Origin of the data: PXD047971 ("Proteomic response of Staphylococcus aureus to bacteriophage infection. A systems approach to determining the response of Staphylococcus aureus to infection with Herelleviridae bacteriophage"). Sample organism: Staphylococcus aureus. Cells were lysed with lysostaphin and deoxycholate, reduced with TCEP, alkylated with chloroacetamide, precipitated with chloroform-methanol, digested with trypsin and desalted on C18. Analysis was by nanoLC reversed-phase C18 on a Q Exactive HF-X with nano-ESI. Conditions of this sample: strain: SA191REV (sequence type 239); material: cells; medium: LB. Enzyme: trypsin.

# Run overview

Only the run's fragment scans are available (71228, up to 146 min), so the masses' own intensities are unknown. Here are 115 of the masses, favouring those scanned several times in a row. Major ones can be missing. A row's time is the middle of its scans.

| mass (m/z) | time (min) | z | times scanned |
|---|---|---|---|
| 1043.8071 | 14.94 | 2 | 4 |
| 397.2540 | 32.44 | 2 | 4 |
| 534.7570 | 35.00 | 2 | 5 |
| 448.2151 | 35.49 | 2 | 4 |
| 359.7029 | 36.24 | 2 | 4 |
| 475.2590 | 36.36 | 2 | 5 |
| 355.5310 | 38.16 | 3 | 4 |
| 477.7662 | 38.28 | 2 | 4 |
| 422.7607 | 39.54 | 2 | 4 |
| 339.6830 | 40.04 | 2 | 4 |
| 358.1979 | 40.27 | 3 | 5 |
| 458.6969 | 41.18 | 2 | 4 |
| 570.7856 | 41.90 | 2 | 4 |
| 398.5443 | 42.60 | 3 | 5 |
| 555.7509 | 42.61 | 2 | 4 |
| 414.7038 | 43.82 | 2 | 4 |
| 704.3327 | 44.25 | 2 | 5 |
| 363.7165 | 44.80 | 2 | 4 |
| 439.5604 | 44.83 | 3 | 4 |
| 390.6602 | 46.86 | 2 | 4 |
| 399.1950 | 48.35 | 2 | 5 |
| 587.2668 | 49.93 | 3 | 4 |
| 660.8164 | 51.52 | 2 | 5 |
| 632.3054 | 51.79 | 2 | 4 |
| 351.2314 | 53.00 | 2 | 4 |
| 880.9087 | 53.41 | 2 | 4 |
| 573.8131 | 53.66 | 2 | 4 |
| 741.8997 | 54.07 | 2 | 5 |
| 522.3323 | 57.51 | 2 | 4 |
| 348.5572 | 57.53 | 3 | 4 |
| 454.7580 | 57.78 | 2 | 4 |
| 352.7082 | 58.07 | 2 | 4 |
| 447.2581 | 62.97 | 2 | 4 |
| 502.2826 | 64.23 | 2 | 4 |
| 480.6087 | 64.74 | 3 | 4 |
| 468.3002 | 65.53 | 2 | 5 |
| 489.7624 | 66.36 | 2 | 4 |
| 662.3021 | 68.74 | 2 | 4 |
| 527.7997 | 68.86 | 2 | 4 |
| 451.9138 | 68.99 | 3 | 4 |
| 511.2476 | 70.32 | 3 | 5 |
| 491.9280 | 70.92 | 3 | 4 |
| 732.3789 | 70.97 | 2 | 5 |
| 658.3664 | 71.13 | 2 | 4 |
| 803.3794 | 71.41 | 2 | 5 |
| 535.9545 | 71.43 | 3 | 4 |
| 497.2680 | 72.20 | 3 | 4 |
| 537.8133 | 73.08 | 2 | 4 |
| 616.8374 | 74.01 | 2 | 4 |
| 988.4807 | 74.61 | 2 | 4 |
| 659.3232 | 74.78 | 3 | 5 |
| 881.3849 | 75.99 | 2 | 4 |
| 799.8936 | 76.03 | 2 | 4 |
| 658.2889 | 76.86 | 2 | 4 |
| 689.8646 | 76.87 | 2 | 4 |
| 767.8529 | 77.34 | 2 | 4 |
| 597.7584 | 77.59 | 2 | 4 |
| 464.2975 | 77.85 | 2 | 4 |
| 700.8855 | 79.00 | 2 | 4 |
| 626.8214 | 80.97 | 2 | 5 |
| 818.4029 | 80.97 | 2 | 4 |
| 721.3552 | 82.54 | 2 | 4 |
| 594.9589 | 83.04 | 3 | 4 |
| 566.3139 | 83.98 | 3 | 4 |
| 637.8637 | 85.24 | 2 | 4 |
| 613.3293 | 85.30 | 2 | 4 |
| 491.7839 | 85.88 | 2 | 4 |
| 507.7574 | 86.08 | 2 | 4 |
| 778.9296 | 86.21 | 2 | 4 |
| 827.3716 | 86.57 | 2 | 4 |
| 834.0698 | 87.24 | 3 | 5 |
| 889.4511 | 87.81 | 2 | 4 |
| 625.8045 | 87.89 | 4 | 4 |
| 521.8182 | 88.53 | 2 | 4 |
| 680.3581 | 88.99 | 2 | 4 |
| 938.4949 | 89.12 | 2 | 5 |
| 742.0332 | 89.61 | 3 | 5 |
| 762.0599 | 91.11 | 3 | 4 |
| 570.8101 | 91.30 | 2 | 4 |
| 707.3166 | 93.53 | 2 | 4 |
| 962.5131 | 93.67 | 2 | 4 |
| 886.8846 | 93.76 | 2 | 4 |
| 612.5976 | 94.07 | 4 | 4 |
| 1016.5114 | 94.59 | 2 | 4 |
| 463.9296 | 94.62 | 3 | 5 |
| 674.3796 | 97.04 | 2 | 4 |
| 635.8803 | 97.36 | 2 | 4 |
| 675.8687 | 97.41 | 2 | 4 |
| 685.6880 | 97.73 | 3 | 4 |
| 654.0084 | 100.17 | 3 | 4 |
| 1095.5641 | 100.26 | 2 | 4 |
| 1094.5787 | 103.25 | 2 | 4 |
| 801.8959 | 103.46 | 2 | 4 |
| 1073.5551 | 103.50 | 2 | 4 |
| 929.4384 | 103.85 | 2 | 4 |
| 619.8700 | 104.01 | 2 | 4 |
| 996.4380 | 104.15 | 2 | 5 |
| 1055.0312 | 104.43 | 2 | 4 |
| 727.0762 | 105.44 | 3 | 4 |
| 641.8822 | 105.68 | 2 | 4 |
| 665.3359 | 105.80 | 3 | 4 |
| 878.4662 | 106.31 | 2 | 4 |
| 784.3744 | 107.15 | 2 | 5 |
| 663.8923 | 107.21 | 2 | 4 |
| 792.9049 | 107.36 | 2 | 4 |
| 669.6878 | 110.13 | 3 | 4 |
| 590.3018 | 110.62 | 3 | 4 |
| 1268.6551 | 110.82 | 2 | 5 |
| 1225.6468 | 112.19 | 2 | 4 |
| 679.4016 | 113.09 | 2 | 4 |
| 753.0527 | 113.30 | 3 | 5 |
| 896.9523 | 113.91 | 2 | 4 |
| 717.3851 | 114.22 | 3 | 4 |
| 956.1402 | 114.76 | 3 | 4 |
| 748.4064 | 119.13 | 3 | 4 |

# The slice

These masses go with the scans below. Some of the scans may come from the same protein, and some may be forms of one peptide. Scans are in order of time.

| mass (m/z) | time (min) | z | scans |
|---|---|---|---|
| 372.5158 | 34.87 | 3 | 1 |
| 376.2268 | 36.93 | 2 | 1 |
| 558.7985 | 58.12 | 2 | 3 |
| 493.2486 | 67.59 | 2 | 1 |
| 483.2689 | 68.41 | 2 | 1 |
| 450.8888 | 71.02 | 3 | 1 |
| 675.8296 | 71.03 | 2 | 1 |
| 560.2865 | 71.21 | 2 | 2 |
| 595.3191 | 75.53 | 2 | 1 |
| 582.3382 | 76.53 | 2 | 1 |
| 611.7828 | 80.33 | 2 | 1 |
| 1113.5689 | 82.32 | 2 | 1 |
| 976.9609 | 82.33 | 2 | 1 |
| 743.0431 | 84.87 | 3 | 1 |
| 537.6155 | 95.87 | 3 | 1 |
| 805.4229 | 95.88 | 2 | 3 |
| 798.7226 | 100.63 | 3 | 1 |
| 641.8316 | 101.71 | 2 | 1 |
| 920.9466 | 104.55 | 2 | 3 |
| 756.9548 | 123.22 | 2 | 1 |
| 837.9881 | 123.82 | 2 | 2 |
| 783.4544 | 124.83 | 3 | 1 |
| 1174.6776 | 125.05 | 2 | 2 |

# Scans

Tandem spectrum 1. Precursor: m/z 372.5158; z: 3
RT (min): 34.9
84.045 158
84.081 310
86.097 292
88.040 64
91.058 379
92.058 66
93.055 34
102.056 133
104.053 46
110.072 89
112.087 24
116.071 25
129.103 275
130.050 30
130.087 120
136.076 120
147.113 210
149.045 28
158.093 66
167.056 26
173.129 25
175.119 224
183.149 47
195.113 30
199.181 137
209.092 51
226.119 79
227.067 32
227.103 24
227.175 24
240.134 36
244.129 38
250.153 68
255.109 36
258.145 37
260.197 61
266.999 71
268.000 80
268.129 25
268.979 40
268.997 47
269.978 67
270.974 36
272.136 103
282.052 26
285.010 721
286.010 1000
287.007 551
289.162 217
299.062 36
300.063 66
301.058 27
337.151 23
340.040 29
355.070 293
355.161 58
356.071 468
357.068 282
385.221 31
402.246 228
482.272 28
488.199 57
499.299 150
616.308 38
Peak annotations:
- y1 +R, 175.119
- y2 +N, 289.162
- y3 +L, 402.246
- y4 +P, 499.299
- y4++, 250.153
- b2 +DK, 244.129
- b4 +ED, 488.199
- y1-NH3, 158.093
- y2-NH3, 272.136
- y3-NH3, 385.221
- y4-NH3, 482.272
- b2-H2O, 226.119
- b2-NH3, 227.103
- b3-H2O, 355.161
- a1, 88.040
- immonium E-H2O, 84.045
- immonium K-NH3, 84.081
- immonium L/I, 86.097
- immonium E, 102.056
- immonium R-NH3, 112.087
Putative peptide: DKEDEPLNR, probability 0.99
Protein: 6-phosphogluconate dehydrogenase, decarboxylating (SAV2302, A0A0H3JWW3)

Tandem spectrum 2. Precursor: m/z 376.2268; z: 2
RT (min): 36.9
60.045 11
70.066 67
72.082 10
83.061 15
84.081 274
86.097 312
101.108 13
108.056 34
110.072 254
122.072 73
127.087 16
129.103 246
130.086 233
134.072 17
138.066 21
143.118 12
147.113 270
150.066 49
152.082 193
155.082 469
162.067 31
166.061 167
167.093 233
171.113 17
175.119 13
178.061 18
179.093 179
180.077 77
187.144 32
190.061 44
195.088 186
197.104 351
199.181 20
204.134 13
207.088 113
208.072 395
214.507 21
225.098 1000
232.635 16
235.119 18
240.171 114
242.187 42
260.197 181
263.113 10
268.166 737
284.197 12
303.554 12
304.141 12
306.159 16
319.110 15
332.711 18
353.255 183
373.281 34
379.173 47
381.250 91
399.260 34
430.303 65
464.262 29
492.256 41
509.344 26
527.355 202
Peak annotations:
- y1 +K, 147.113
- y2 +L, 260.197
- y3 +L, 373.281
- y4 +G, 430.303
- y5 +P, 527.355
- y6++ +H, 332.711
- b2 +SH, 225.098
- b4 +PG, 379.173
- b5 +L, 492.256
- y1-H2O, 129.103
- y1-NH3, 130.086
- y2-H2O, 242.187
- b2-H2O, 207.088
- b3-H2O, 304.141
- a1, 60.045
- a2, 197.104
- a5, 464.262
- internal-PG-CO, 127.087
- internal-GL-CO, 143.118
- internal-PG, 155.082
- internal-GL, 171.113
- internal-HP, 235.119
- internal-PGL, 268.166
- internal-GLL, 284.197
- internal-PGLL, 381.250
- immonium P, 70.066
- immonium K-NH3, 84.081
- immonium L/I, 86.097
- immonium K, 101.108
- immonium H, 110.072
Putative peptide: SHPGLLK, probability 0.95
Protein: Transcription termination/antitermination protein NusA (nusA, A0A0H3JRC8)

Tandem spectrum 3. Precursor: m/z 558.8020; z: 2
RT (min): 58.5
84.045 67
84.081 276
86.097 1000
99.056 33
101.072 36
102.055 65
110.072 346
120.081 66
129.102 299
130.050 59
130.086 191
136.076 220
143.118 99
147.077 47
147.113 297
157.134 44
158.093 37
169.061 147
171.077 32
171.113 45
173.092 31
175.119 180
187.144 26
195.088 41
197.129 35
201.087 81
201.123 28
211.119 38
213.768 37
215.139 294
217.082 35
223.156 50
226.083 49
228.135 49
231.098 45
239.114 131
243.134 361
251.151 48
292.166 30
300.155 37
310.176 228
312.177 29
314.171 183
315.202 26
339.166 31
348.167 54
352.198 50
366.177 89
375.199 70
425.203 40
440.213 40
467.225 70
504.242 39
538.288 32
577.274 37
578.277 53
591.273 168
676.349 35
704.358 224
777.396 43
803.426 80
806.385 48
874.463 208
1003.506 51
Peak annotations:
- y1 +R, 175.119
- y3 +AE, 375.199
- y4 +E, 504.242
- y5 +S, 591.273
- y6 +L, 704.358
- y7 +V, 803.426
- y8 +A, 874.463
- y9 +E, 1003.506
- b2 +IE, 243.134
- b3 +A, 314.171
- y1-NH3, 158.093
- a2, 215.139
- internal-AV-CO, 143.118
- internal-AV, 171.113
- internal-EA-CO, 173.092
- internal-EA, 201.087
- internal-LS, 201.123
- internal-SE, 217.082
- internal-EAV, 300.155
- immonium E-H2O, 84.045
- immonium L/I, 86.097
- immonium E, 102.055
Putative peptide: IEAVLSEAER, probability 0.90
Protein: Transcription termination/antitermination protein NusA (nusA, A0A0H3JRC8)

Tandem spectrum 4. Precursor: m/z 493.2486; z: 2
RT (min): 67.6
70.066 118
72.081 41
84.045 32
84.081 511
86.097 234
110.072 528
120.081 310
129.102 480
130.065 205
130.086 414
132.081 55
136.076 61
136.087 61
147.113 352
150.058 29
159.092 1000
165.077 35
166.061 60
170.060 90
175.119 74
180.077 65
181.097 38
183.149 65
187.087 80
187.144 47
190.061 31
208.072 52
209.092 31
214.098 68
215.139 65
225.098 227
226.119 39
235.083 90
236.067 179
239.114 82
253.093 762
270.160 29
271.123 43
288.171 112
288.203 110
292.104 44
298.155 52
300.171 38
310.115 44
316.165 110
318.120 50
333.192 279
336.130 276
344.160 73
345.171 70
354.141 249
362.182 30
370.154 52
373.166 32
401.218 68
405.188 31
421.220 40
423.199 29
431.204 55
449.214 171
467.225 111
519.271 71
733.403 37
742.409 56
Peak annotations:
- y1 +K, 147.113
- y2 +W, 333.192
- y3 +W, 519.271
- y5 +TL, 733.403
- b2 +DH, 253.093
- b3 +T, 354.141
- b4 +L, 467.225
- y1-H2O, 129.102
- y1-NH3, 130.086
- y2-NH3, 316.165
- b2-H2O, 235.083
- b3-H2O, 336.130
- b4-H2O, 449.214
- a2, 225.098
- internal-TL-CO, 187.144
- internal-TL, 215.139
- internal-HT, 239.114
- internal-LW, 300.171
- internal-WW-CO, 345.171
- internal-WW, 373.166
- internal-TLW, 401.218
- immonium K-NH3, 84.081
- immonium L/I, 86.097
- immonium H, 110.072
- immonium W, 159.092
Putative peptide: DHTLWWK, probability 0.99
Protein: ATP synthase subunit a (atpB, Q99SE9)

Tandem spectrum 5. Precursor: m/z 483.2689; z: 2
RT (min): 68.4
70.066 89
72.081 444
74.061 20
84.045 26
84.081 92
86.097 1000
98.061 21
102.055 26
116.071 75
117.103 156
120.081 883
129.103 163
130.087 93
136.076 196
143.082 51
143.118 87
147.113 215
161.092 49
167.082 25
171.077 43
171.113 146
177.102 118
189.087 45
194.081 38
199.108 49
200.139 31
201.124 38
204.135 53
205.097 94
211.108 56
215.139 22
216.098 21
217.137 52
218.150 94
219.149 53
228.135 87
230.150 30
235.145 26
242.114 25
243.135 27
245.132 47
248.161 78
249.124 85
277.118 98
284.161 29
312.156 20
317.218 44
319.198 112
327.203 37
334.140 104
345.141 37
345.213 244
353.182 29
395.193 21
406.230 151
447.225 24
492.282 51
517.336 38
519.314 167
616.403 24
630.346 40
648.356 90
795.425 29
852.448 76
Peak annotations:
- y1 +K, 147.113
- y2 +A, 218.150
- y3 +T, 319.198
- y4 +S, 406.230
- y5 +L, 519.314
- y6 +E, 648.356
- y7 +F, 795.425
- y8 +G, 852.448
- b2 +LG, 171.113
- b4 +FE, 447.225
- y1-H2O, 129.103
- y1-NH3, 130.087
- y2-H2O, 200.139
- y2-NH3, 201.124
- y6-H2O, 630.346
- a2, 143.118
- internal-ST-CO, 161.092
- internal-ST-H2O, 171.077
- internal-GF-CO, 177.102
- internal-ST, 189.087
- internal-GF, 205.097
- internal-EL-CO, 215.139
- internal-EL, 243.135
- internal-FE-CO, 249.124
- internal-FE, 277.118
- internal-GFE, 334.140
- immonium T, 74.061
- immonium E-H2O, 84.045
- immonium K-NH3, 84.081
- immonium L/I, 86.097
- immonium E, 102.055
- immonium F, 120.081
Putative peptide: LGFELSTAK, probability 0.99
Protein: 6-phosphogluconate dehydrogenase, decarboxylating (SAV2302, A0A0H3JWW3)

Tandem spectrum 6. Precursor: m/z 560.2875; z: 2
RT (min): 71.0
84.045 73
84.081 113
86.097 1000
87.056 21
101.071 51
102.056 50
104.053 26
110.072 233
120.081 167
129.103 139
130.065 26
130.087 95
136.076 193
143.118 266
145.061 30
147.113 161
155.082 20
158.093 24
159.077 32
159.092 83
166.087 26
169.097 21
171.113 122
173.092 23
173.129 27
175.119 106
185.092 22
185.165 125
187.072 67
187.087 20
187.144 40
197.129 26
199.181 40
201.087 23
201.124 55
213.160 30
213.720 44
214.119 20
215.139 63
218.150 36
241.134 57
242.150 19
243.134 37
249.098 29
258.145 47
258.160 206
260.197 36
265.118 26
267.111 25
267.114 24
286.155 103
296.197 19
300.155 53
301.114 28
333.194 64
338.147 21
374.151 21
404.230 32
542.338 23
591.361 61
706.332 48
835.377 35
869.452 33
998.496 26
Peak annotations:
- y1 +K, 147.113
- y2 +W, 333.194
- y3 +A, 404.230
- y6 +GNM, 706.332
- y7 +E, 835.377
- b2 +GI, 171.113
- y1-H2O, 129.103
- y1-NH3, 130.087
- a2, 143.118
- internal-EG-CO, 159.077
- internal-EG, 187.072
- internal-IE-CO, 215.139
- internal-IE, 243.134
- internal-IEG, 300.155
- internal-EGN, 301.114
- internal-GNMA, 374.151
- immonium E-H2O, 84.045
- immonium K-NH3, 84.081
- immonium L/I, 86.097
- immonium N, 87.056
- immonium E, 102.056
- immonium M, 104.053
- immonium W, 159.092
Putative peptide: GIIEGNMAWK picked at isotope +1, probability 0.85; else anything else, probability 0.15
Protein: ATP synthase subunit a (atpB, Q99SE9)

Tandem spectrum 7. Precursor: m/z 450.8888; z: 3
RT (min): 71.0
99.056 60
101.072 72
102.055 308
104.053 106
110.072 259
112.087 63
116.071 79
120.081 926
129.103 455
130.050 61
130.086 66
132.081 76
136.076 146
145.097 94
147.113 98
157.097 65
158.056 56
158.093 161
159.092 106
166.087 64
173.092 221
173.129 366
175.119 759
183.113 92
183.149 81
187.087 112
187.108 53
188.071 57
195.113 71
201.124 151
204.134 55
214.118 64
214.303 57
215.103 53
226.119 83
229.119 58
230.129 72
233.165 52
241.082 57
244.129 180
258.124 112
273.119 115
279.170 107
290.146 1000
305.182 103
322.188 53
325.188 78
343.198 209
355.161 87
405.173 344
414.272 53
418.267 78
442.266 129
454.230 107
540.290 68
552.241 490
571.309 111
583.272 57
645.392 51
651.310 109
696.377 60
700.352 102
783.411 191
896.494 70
Peak annotations:
- y1 +R, 175.119
- y2 +D, 290.146
- y3 +D, 405.173
- y4 +F, 552.241
- y5 +V, 651.310
- b2 +KD, 244.129
- b3 +V, 343.198
- b4 +V, 442.266
- b5 +E, 571.309
- b6 +E, 700.352
- y1-NH3, 158.093
- y2-NH3, 273.119
- b2-H2O, 226.119
- b3-H2O, 325.188
- a4, 414.272
- internal-DV-CO, 187.108
- internal-VE-CO, 201.124
- internal-DV, 215.103
- internal-VE, 229.119
- immonium E, 102.055
- immonium R-NH3, 112.087
- immonium F, 120.081
Putative peptide: KDVVEEVFDDR, probability 0.99
Protein: Transcription termination/antitermination protein NusA (nusA, A0A0H3JRC8)

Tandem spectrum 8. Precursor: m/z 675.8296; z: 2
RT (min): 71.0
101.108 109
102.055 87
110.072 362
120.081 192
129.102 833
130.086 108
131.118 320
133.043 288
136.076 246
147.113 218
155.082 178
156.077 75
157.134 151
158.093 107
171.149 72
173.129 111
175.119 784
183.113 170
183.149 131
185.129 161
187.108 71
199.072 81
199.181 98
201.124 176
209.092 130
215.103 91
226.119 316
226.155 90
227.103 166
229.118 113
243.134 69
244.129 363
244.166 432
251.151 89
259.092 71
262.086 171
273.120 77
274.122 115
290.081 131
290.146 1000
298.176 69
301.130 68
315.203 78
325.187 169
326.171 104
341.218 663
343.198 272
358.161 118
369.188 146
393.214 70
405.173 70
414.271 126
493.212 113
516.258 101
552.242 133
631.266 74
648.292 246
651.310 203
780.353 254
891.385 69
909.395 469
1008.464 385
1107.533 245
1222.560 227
Same neutral mass as scan 7, in a different charge state and at about the same time. The peaks in common include scan 7's b2, b3, y1, y2, y3, y4 and y5.
Peak annotations:
- y1 +R, 175.119
- y2 +D, 290.146
- y3 +D, 405.173
- y4 +F, 552.242
- y5 +V, 651.310
- y6 +E, 780.353
- y7 +E, 909.395
- y8 +V, 1008.464
- y9 +V, 1107.533
- y10 +D, 1222.560
- b2 +KD, 244.129
- b3 +V, 343.198
- y1-NH3, 158.093
- y2-NH3, 273.120
- y7-H2O, 891.385
- b2-H2O, 226.119
- b2-NH3, 227.103
- b3-H2O, 325.187
- b3-NH3, 326.171
- a1, 101.108
- a3, 315.203
- internal-DV-CO, 187.108
- internal-VE-CO, 201.124
- internal-DV, 215.103
- internal-VE, 229.118
- internal-EE, 259.092
- internal-VEE, 358.161
- immonium E, 102.055
- immonium F, 120.081
Putative peptide: KDVVEEVFDDR, probability 0.99
Protein: Transcription termination/antitermination protein NusA (nusA, A0A0H3JRC8)

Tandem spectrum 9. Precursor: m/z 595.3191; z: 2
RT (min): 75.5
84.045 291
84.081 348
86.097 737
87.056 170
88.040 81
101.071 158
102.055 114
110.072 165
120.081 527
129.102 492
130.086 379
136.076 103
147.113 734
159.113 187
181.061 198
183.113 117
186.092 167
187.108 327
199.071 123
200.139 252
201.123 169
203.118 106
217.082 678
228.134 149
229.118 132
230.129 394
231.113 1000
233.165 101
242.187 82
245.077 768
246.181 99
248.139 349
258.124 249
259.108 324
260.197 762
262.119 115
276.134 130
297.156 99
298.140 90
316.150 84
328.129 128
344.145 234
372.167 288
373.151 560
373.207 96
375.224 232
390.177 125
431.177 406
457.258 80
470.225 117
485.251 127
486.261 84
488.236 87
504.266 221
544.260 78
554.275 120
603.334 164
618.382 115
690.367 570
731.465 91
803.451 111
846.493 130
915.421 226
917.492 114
Peak annotations:
- y1 +K, 147.113
- y2 +V, 246.181
- y6, 618.382
- y7 +L, 731.465
- y8 +D, 846.493
- b2 +DE, 245.077
- b3 +V, 344.145
- y1-H2O, 129.102
- y1-NH3, 130.086
- a1, 88.040
- a2, 217.082
- a3, 316.150
- internal-LSTA, 373.207
- immonium E-H2O, 84.045
- immonium K-NH3, 84.081
- immonium L/I, 86.097
- immonium E, 102.055
Putative peptide: DEVDLSTALVK, probability 0.99
Protein: Transcription termination/antitermination protein NusA (nusA, A0A0H3JRC8)

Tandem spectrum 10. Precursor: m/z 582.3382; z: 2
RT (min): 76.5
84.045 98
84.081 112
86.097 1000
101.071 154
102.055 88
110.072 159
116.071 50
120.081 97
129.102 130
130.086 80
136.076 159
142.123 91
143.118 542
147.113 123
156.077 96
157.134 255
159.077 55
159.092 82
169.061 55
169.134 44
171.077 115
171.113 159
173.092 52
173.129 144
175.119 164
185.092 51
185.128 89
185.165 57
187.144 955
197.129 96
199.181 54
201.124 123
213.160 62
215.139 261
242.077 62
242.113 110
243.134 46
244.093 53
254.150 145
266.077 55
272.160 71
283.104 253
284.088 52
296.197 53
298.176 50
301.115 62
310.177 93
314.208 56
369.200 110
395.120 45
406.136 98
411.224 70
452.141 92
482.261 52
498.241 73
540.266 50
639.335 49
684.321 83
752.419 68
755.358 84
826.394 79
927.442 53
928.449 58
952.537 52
Peak annotations:
- y1 +K, 147.113
- y2 +Y, 310.177
- y4 +TA, 482.261
- y5++ +I, 298.176
- b2 +AI, 185.128
- y1-H2O, 129.102
- y1-NH3, 130.086
- a2, 157.134
- immonium E-H2O, 84.045
- immonium K-NH3, 84.081
- immonium L/I, 86.097
- immonium E, 102.055
- immonium Y, 136.076
Putative peptide: AIEAALITAYK, probability 0.65; else anything else, probability 0.35
Protein: Transcription termination/antitermination protein NusA (nusA, A0A0H3JRC8), if the peptide is right

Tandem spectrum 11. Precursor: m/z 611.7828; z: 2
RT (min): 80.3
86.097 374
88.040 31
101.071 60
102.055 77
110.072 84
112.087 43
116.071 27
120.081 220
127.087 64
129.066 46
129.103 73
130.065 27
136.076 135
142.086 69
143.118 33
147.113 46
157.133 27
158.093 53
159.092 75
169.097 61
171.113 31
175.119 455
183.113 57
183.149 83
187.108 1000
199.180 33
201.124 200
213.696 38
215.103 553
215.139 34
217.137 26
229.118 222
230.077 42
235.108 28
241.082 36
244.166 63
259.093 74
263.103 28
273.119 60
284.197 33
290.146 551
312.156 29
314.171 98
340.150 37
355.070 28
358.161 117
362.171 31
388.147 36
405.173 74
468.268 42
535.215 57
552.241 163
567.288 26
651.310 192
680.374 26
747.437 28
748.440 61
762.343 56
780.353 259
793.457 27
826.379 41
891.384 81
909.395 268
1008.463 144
Against scan 7, the neutral mass is about 128.09 Da lighter. The peaks in common include that scan's y1, y2, y3, y4 and y5. Shifted by that mass: that scan's b3 to 215.103 (b2 here), b4 to 314.171 (b3 here).
Peak annotations:
- y1 +R, 175.119
- y2 +D, 290.146
- y3 +D, 405.173
- y4 +F, 552.241
- y5 +V, 651.310
- y6 +E, 780.353
- y7 +E, 909.395
- y8 +V, 1008.463
- b2 +DV, 215.103
- b3 +V, 314.171
- y1-NH3, 158.093
- y2-NH3, 273.119
- y3-NH3, 388.147
- y4-NH3, 535.215
- y6-H2O, 762.343
- y7-H2O, 891.384
- a1, 88.040
- a2, 187.108
- internal-VE-CO, 201.124
- internal-VE, 229.118
- internal-FD-CO, 235.108
- internal-EE-H2O, 241.082
- internal-EE, 259.093
- internal-FD, 263.103
- internal-VEE-H2O, 340.150
- internal-VEE, 358.161
- internal-VFD, 362.171
- immonium E, 102.055
- immonium R-NH3, 112.087
- immonium F, 120.081
Putative peptide: DVVEEVFDDR, probability 0.99
Protein: Transcription termination/antitermination protein NusA (nusA, A0A0H3JRC8)

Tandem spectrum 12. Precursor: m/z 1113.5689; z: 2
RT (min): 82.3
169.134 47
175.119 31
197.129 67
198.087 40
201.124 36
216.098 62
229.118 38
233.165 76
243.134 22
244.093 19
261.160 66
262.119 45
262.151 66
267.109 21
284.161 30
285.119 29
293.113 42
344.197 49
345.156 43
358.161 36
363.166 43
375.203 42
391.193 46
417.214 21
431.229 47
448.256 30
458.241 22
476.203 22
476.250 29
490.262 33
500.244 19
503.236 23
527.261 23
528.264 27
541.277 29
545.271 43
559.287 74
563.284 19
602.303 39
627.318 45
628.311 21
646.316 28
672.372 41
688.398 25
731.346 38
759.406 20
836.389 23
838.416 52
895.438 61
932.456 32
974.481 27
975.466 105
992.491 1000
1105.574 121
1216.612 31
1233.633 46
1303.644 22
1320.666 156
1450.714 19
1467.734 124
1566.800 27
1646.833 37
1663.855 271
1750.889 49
Peak annotations:
- y1 +R, 175.119
- y2 +S, 262.151
- y3 +E, 391.193
- y4 +V, 490.262
- y5 +H, 627.318
- y7 +PN, 838.416
- y8 +G, 895.438
- y9 +P, 992.491
- y10 +I, 1105.574
- y11 +Q, 1233.633
- y12 +S, 1320.666
- y13 +F, 1467.734
- y14 +V, 1566.800
- y15 +P, 1663.855
- y16 +S, 1750.889
- b2 +LF, 261.160
- b3 +N, 375.203
- b4 +T, 476.250
- b5 +S, 563.284
- b7 +PV, 759.406
- y9-H2O, 974.481
- y9-NH3, 975.466
- y12-NH3, 1303.644
- y13-NH3, 1450.714
- y15-NH3, 1646.833
- b4-H2O, 458.241
- b5-H2O, 545.271
- a2, 233.165
- a4, 448.256
- internal-PV-CO, 169.134
- internal-PV, 197.129
- internal-NT-H2O, 198.087
- internal-VE-CO, 201.124
- internal-NT, 216.098
- internal-VE, 229.118
- internal-FN, 262.119
- internal-SPV, 284.161
- internal-PVF, 344.197
- internal-FNT-H2O, 345.156
- internal-FNT, 363.166
- internal-SPVF, 431.229
- internal-PGPNH, 503.236
- internal-PVFSQ, 559.287
- internal-PGPNHV, 602.303
- internal-PVFSQI, 672.372
Putative peptide: LFNTSPVFSQIPGPNHVESR, probability 0.99
Protein: 6-phosphogluconate dehydrogenase, decarboxylating (SAV2302, A0A0H3JWW3)

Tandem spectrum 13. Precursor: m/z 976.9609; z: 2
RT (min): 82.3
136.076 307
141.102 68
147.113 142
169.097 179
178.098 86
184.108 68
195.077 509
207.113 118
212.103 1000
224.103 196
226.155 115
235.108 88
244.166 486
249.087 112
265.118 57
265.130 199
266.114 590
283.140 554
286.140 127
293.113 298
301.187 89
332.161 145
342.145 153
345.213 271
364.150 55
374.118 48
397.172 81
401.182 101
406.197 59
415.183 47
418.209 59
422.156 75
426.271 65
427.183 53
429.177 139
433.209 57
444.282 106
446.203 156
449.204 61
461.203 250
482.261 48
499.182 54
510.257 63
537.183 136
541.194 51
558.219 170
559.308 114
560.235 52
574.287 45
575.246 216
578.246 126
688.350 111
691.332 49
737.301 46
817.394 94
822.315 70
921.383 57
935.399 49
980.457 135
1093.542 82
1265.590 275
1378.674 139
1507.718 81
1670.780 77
Peak annotations:
- y1 +K, 147.113
- y2 +P, 244.166
- y3 +T, 345.213
- y4 +V, 444.282
- y5 +D, 559.308
- y6 +E, 688.350
- y7 +E, 817.394
- y8 +Y, 980.457
- y9 +I, 1093.542
- y12 +IGD, 1378.674
- y13 +E, 1507.718
- y14 +Y, 1670.780
- b2 +NP, 212.103
- b3 +A, 283.140
- b4 +Y, 446.203
- b5 +E, 575.246
- y2-H2O, 226.155
- y4-H2O, 426.271
- b2-NH3, 195.077
- b3-H2O, 265.130
- b3-NH3, 266.114
- b4-NH3, 429.177
- b5-NH3, 558.219
- a2, 184.108
- a4, 418.209
- internal-PA-CO, 141.102
- internal-PA, 169.097
- internal-AY-CO, 207.113
- internal-AY, 235.108
- internal-YE-CO, 265.118
- internal-IGD, 286.140
- internal-YE, 293.113
- internal-PAY, 332.161
- internal-AYE, 364.150
- internal-EED, 374.118
- internal-YEI, 406.197
- internal-EIGD, 415.183
- internal-YEE, 422.156
- internal-GDIY, 449.204
- internal-PAYE, 461.203
- internal-YEED, 537.183
- internal-PAYEI, 574.287
- immonium Y, 136.076
Putative peptide: NPAYEIGDIYEEDVTPK, probability 0.99
Protein: Transcription termination/antitermination protein NusA (nusA, A0A0H3JRC8)

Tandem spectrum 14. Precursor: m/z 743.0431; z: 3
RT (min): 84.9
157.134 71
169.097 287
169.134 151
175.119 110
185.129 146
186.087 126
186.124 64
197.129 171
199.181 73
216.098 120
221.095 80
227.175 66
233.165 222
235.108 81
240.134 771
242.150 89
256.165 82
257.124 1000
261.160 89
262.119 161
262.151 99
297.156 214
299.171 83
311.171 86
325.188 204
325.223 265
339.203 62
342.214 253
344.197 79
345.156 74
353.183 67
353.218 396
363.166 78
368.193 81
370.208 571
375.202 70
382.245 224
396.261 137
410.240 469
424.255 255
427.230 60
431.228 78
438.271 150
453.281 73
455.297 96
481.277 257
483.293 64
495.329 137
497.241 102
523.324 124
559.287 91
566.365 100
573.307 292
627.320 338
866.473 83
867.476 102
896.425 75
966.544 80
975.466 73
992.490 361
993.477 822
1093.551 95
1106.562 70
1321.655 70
Compared with scan 12, the neutral mass is about 0.98 Da heavier. The peaks in common include scan 12's b2, b3, y1, y2 and y5. Moved by the same mass: that scan's y8 to 896.425, y9 to 993.477, y10 to 1106.562, y12 to 1321.655.
Peak annotations:
- y1 +R, 175.119
- y2 +S, 262.151
- y5 +HVE, 627.320
- y8 +GPN(+0.98), 896.425
- y9 +P, 993.477
- y9++, 497.241
- y10 +I, 1106.562
- y12 +SQ, 1321.655
- b2 +LF, 261.160
- b3 +N, 375.202
- y6-NH3++, 363.166
- y9-H2O, 975.466
- a2, 233.165
Putative peptide: LFNTSPVFSQIPGPN(+0.98)HVESR, probability 0.85; else anything else, probability 0.15
Protein: 6-phosphogluconate dehydrogenase, decarboxylating (SAV2302, A0A0H3JWW3)

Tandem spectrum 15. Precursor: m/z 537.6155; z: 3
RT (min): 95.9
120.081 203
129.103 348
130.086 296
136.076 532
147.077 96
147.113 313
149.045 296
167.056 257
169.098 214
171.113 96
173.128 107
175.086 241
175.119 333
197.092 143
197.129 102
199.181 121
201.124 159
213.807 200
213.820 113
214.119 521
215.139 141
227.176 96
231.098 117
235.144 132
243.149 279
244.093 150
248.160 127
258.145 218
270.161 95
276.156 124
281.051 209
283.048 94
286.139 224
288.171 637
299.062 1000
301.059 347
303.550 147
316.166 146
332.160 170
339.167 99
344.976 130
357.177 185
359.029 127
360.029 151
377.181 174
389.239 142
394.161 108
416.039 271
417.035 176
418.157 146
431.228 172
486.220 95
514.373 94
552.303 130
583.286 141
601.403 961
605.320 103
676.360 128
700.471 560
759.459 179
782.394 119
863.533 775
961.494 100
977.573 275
Peak annotations:
- y1 +K, 147.113
- y2 +E, 276.156
- y3 +L, 389.239
- y4 +Y, 552.303
- y6 +TE, 782.394
- b4, 418.157
- y1-H2O, 129.103
- y1-NH3, 130.086
- y2-H2O, 258.145
- a2, 147.077
- immonium Y, 136.076
Putative peptide: SSNELLLATEYLEK picked at isotope +1, probability 0.90
Protein: Transcription termination/antitermination protein NusA (nusA, A0A0H3JRC8)

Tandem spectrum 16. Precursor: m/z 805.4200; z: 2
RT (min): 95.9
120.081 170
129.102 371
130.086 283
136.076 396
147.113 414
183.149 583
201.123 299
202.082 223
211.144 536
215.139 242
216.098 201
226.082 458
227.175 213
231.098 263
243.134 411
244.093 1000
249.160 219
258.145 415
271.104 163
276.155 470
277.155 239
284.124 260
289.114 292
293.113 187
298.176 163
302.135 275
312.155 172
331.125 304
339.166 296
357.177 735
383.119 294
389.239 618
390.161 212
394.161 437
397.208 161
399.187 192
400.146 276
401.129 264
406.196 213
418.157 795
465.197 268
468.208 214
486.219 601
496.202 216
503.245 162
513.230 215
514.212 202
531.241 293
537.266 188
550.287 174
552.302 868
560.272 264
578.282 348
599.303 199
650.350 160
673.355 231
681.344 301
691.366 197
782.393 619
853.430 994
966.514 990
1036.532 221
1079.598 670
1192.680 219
Peak annotations:
- y1 +K, 147.113
- y2 +E, 276.155
- y3 +L, 389.239
- y4 +Y, 552.302
- y5 +E, 681.344
- y6 +T, 782.393
- y7 +A, 853.430
- y8 +L, 966.514
- y9 +L, 1079.598
- y10 +L, 1192.680
- b3 +SSN, 289.114
- b4 +E, 418.157
- b5 +L, 531.241
- y1-H2O, 129.102
- y1-NH3, 130.086
- y2-H2O, 258.145
- b3-H2O, 271.104
- b4-H2O, 400.146
- b4-NH3, 401.129
- b5-H2O, 513.230
- b5-NH3, 514.212
- a4, 390.161
- a5, 503.245
- internal-SN, 202.082
- internal-EL-CO, 215.139
- internal-NE-CO, 216.098
- internal-NE-H2O, 226.082
- internal-LL, 227.175
- internal-TE, 231.098
- internal-EL, 243.134
- internal-NE, 244.093
- internal-YL-CO, 249.160
- internal-YL, 277.155
- internal-ATE-H2O, 284.124
- internal-EY, 293.113
- internal-ATE, 302.135
- internal-SNE, 331.125
- internal-NEL-H2O, 339.166
- internal-NEL, 357.177
- internal-TEY, 394.161
- internal-EYL, 406.196
- internal-ATEY, 465.197
- immonium Y, 136.076
Putative peptide: SSNELLLATEYLEK, probability 0.99
Protein: Transcription termination/antitermination protein NusA (nusA, A0A0H3JRC8)

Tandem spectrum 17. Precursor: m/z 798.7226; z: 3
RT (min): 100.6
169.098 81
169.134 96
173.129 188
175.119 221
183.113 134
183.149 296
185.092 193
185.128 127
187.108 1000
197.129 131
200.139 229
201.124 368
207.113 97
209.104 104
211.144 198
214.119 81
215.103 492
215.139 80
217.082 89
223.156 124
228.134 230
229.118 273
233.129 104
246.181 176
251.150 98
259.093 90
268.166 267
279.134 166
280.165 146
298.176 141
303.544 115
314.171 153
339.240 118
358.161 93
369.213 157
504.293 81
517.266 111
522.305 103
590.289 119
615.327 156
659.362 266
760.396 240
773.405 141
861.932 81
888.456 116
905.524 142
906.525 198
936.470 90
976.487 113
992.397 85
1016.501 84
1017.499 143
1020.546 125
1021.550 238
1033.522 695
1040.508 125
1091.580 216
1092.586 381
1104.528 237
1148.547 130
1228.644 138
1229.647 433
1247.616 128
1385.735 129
Peak annotations:
- y1 +R, 175.119
- y5, 590.289
- y7 +GI, 760.396
- y8 +Q, 888.456
- y9 +E, 1017.499
- y10 +S, 1104.528
- b2 +NL, 228.134
- a2, 200.139
Putative peptide: NLFTGWEDVNLSEQGINEATR picked at isotope +1, probability 0.90
Protein: 2,3-bisphosphoglycerate-dependent phosphoglycerate mutase (gpmA, P65708)

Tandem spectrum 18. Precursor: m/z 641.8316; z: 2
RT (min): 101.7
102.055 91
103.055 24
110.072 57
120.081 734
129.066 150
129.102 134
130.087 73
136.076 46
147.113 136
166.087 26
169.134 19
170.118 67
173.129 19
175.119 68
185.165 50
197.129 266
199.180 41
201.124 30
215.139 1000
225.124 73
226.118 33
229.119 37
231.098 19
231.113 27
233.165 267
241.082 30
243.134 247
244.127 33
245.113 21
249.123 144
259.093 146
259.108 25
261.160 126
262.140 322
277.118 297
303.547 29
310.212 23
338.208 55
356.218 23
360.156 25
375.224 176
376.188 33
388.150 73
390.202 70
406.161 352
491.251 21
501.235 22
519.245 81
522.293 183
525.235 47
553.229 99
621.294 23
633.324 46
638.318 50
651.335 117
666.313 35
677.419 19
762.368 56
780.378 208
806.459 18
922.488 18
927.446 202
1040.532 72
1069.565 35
Peak annotations:
- y1 +K, 147.113
- y2 +D, 262.140
- y3 +I, 375.224
- y4 +F, 522.293
- y5 +E, 651.335
- y6 +E, 780.378
- y7 +F, 927.446
- y8 +L, 1040.532
- b2 +EI, 243.134
- b3 +L, 356.218
- y1-H2O, 129.102
- y1-NH3, 130.087
- y2-H2O, 244.127
- y2-NH3, 245.113
- y6-H2O, 762.368
- b2-H2O, 225.124
- b3-H2O, 338.208
- a1, 102.055
- a2, 215.139
- precursor-NH3++, 633.324
- internal-ID-CO, 201.124
- internal-ID, 229.119
- internal-EE-CO, 231.098
- internal-LF-CO, 233.165
- internal-EE-H2O, 241.082
- internal-FE-CO, 249.123
- internal-EE, 259.093
- internal-FE-H2O, 259.108
- internal-LF, 261.160
- internal-FE, 277.118
- internal-FID, 376.188
- internal-FEE-H2O, 388.150
- internal-LFE, 390.202
- internal-FEE, 406.161
- internal-LFEE, 519.245
- internal-FEEF, 553.229
- immonium F, 120.081
Putative peptide: EILFEEFIDK, probability 0.99
Protein: Transcription termination/antitermination protein NusA (nusA, A0A0H3JRC8)

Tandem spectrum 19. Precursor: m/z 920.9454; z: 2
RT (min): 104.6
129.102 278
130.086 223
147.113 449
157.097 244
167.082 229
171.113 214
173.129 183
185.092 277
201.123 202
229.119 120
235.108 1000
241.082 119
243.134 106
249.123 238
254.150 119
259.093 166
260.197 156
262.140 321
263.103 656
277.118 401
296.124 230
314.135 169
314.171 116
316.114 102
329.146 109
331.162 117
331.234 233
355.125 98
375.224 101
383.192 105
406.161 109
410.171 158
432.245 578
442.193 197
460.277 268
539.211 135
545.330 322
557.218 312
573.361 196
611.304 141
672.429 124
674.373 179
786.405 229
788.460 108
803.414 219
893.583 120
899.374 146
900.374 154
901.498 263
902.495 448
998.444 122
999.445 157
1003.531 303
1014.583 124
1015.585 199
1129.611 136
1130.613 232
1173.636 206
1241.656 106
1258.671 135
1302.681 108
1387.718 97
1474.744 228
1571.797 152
Peak annotations:
- y1 +K, 147.113
- y2 +D, 262.140
- y3 +L, 375.224
- y4 +G, 432.245
- y5 +I, 545.330
- y6 +E, 674.373
- y7 +E, 803.414
- y9 +TV, 1003.531
- y11 +GL, 1173.636
- y12 +E, 1302.681
- b2 +DF, 263.103
- b3 +F, 410.171
- b4 +E, 539.211
- y1-H2O, 129.102
- y1-NH3, 130.086
- a2, 235.108
- internal-EEG, 316.114
- internal-FEE, 406.161
Putative peptide: DFFEEGLTVEEIGLDK, probability 0.99
Protein: 6-phosphogluconate dehydrogenase, decarboxylating (SAV2302, A0A0H3JWW3)

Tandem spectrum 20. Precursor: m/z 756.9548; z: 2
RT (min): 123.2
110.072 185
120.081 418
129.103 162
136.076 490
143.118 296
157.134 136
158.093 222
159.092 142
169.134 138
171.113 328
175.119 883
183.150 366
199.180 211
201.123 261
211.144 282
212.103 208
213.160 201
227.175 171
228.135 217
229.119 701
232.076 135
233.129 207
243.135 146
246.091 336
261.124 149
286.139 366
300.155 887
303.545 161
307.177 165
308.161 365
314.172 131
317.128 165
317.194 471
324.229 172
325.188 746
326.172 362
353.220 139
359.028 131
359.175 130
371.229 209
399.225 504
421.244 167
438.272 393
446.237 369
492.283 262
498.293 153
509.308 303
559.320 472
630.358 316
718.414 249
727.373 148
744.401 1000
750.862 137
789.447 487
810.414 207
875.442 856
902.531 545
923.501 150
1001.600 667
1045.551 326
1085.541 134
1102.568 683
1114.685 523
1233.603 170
Peak annotations:
- y1 +R, 175.119
- y6, 718.414
- y7 +A, 789.447
- y8 +I, 902.531
- y9 +V, 1001.600
- y10 +I, 1114.685
- b2 +ID, 229.119
- b3 +A, 300.155
- b4 +V, 399.225
- y1-NH3, 158.093
- a2, 201.123
- a4, 371.229
- internal-DAV, 286.139
Putative peptide: IDAVIVIASTILER, probability 0.99
Protein: 6-phosphogluconate dehydrogenase, decarboxylating (SAV2302, A0A0H3JWW3)

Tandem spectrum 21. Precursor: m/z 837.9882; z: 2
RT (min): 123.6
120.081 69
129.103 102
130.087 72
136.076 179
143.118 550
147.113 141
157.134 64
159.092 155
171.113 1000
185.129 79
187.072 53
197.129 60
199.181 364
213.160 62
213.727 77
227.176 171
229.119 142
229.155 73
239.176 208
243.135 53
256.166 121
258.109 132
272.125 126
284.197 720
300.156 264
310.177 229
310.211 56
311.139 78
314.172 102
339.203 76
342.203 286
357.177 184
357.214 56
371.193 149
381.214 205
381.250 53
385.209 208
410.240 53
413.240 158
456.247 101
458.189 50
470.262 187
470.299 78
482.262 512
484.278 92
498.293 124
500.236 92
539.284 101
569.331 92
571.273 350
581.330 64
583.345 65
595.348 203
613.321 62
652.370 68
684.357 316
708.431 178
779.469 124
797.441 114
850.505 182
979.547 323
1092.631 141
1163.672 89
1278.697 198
Peak annotations:
- y1 +K, 147.113
- y2 +Y, 310.177
- y3 +A, 381.214
- y4 +T, 482.262
- y5 +I, 595.348
- y6 +L, 708.431
- y7 +A, 779.469
- y8 +A, 850.505
- y9 +E, 979.547
- y10 +I, 1092.631
- y11 +A, 1163.672
- y12 +D, 1278.697
- b2 +AV, 171.113
- b3 +L, 284.197
- b6 +IDA, 583.345
- y1-H2O, 129.103
- y1-NH3, 130.087
- a2, 143.118
- internal-AI-CO, 157.134
- internal-AI, 185.129
- internal-DA, 187.072
- internal-LI-CO, 199.181
- internal-VL, 213.160
- internal-LI, 227.176
- internal-ID, 229.119
- internal-IE, 243.135
- internal-AAL, 256.166
- internal-EAA, 272.125
- internal-IDA, 300.156
- internal-AIE, 314.172
- internal-LID, 342.203
- internal-AIEA, 385.209
- internal-LIDA, 413.240
- immonium Y, 136.076
Putative peptide: AVLIDAIEAALITAYK, probability 0.99
Protein: Transcription termination/antitermination protein NusA (nusA, A0A0H3JRC8)

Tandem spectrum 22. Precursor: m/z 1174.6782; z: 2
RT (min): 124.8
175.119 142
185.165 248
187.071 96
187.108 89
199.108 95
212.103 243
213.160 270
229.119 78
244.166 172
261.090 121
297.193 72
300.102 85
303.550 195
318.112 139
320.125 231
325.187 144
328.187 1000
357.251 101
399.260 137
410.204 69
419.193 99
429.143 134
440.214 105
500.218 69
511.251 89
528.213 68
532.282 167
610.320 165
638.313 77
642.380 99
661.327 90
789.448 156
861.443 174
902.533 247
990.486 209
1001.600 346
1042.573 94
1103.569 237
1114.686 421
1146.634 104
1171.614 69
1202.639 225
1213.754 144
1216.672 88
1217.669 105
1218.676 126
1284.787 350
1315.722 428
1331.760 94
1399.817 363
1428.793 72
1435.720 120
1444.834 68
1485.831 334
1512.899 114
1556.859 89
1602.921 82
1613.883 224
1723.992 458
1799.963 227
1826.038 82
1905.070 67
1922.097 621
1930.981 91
Against scan 20, the neutral mass is about 835.45 Da heavier. Recurring here: that scan's y1, y7, y8, y9 and y10.
Peak annotations:
- y1 +R, 175.119
- y7, 789.448
- y8 +I, 902.533
- y9 +V, 1001.600
- y10 +I, 1114.686
- y11 +V, 1213.754
- y12 +A, 1284.787
- y13 +D, 1399.817
- y14 +I, 1512.899
- y16 +PN, 1723.992
- y18 +PT, 1922.097
- b2 +VI, 213.160
- b3 +D, 328.187
- y18-NH3, 1905.070
- a2, 185.165
- internal-DA, 187.071
- internal-PT, 199.108
- internal-PN, 212.103
- internal-ID, 229.119
- internal-PNI, 325.187
- internal-PTPN, 410.204
- internal-PNID, 440.214
- internal-PNIDA, 511.251
- internal-PNIDAV, 610.320
- internal-PTPNID, 638.313
Putative peptide: VIDVPTPNIDAVIVIASTILER, probability 0.99
Protein: 6-phosphogluconate dehydrogenase, decarboxylating (SAV2302, A0A0H3JWW3)

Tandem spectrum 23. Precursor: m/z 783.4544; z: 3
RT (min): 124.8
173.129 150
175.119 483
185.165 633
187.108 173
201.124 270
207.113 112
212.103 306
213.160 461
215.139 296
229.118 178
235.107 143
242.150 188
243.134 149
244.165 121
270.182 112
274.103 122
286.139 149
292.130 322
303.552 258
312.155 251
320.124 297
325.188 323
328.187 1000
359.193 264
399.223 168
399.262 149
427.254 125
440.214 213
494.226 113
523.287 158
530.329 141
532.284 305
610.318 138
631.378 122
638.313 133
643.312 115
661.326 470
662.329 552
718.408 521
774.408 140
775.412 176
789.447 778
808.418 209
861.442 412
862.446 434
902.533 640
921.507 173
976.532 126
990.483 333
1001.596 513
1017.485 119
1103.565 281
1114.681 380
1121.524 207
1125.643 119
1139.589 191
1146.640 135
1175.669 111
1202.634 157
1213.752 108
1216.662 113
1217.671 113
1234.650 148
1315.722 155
Same neutral mass as scan 22, at another charge and at about the same time. The peaks in common include that scan's b2, b3, y1, y7, y8, y9, y10 and y11.
Peak annotations:
- y1 +R, 175.119
- y4 +ILE, 530.329
- y5 +T, 631.378
- y6 +S, 718.408
- y7 +A, 789.447
- y8 +I, 902.533
- y9 +V, 1001.596
- y10 +I, 1114.681
- y11 +V, 1213.752
- b2 +VI, 213.160
- b3 +D, 328.187
- b4 +V, 427.254
- b12-H2O, 1216.662
- a2, 185.165
- a4, 399.262
- internal-DAV, 286.139
- internal-DVP, 312.155
- internal-PNI, 325.188
- internal-IDAV, 399.223
- internal-PNID, 440.214
- internal-PTPNI, 523.287
- internal-PNIDAV, 610.318
- internal-PTPNID, 638.313
- b12-H2O isotope, 1217.671
Putative peptide: VIDVPTPNIDAVIVIASTILER, probability 0.99
Protein: 6-phosphogluconate dehydrogenase, decarboxylating (SAV2302, A0A0H3JWW3)

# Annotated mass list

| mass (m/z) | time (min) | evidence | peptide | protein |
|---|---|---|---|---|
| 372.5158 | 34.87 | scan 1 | DKEDEPLNR | 6-phosphogluconate dehydrogenase, decarboxylating (A0A0H3JWW3) |
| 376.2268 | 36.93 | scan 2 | SHPGLLK | nusA |
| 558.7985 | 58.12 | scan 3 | IEAVLSEAER | nusA |
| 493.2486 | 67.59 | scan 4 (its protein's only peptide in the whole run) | DHTLWWK | atpB (rests on one peptide) |
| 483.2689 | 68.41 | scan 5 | LGFELSTAK | 6-phosphogluconate dehydrogenase, decarboxylating (A0A0H3JWW3) |
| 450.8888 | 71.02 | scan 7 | KDVVEEVFDDR | nusA |
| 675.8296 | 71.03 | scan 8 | KDVVEEVFDDR | nusA |
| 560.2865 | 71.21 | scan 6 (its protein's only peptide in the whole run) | GIIEGNMAWK picked at isotope +1 | atpB (rests on one peptide) |
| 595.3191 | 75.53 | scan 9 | DEVDLSTALVK | nusA |
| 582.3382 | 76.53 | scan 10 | AIEAALITAYK (uncertain) | nusA, if the peptide is right |
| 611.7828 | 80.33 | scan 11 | DVVEEVFDDR | nusA |
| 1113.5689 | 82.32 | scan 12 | LFNTSPVFSQIPGPNHVESR | 6-phosphogluconate dehydrogenase, decarboxylating (A0A0H3JWW3) |
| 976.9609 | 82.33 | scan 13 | NPAYEIGDIYEEDVTPK | nusA |
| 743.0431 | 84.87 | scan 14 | LFNTSPVFSQIPGPN(+0.98)HVESR | 6-phosphogluconate dehydrogenase, decarboxylating (A0A0H3JWW3) |
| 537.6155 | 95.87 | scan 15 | SSNELLLATEYLEK picked at isotope +1 | nusA |
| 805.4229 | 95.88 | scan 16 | SSNELLLATEYLEK | nusA |
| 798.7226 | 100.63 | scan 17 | NLFTGWEDVNLSEQGINEATR picked at isotope +1 | gpmA |
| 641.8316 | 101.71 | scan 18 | EILFEEFIDK | nusA |
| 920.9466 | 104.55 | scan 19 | DFFEEGLTVEEIGLDK | 6-phosphogluconate dehydrogenase, decarboxylating (A0A0H3JWW3) |
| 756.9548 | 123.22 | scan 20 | IDAVIVIASTILER | 6-phosphogluconate dehydrogenase, decarboxylating (A0A0H3JWW3) |
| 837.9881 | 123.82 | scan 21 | AVLIDAIEAALITAYK | nusA |
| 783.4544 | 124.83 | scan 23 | VIDVPTPNIDAVIVIASTILER | 6-phosphogluconate dehydrogenase, decarboxylating (A0A0H3JWW3) |
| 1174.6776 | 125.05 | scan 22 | VIDVPTPNIDAVIVIASTILER | 6-phosphogluconate dehydrogenase, decarboxylating (A0A0H3JWW3) |

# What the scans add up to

- Scans 1, 5, 12, 14, 19, 20, 22 and 23: 6 peptides of 6-phosphogluconate dehydrogenase, decarboxylating (SAV2302, A0A0H3JWW3). These scans cover residues 248-256, 268-296 and 315-352 of its 360 residues.
- Scans 2, 3, 7, 8, 9, 11, 13, 15, 16, 18 and 21: 9 peptides of Transcription termination/antitermination protein NusA (nusA, A0A0H3JRC8). These scans cover residues 2-15, 22-37, 63-101, 125-134, 158-167 and 200-206 of its 391 residues. Scan 10 may belong here too.
- Scans 4 and 6: 2 peptides of ATP synthase subunit a (atpB, Q99SE9). These scans cover residues 65-74 and 106-112 of its 242 residues.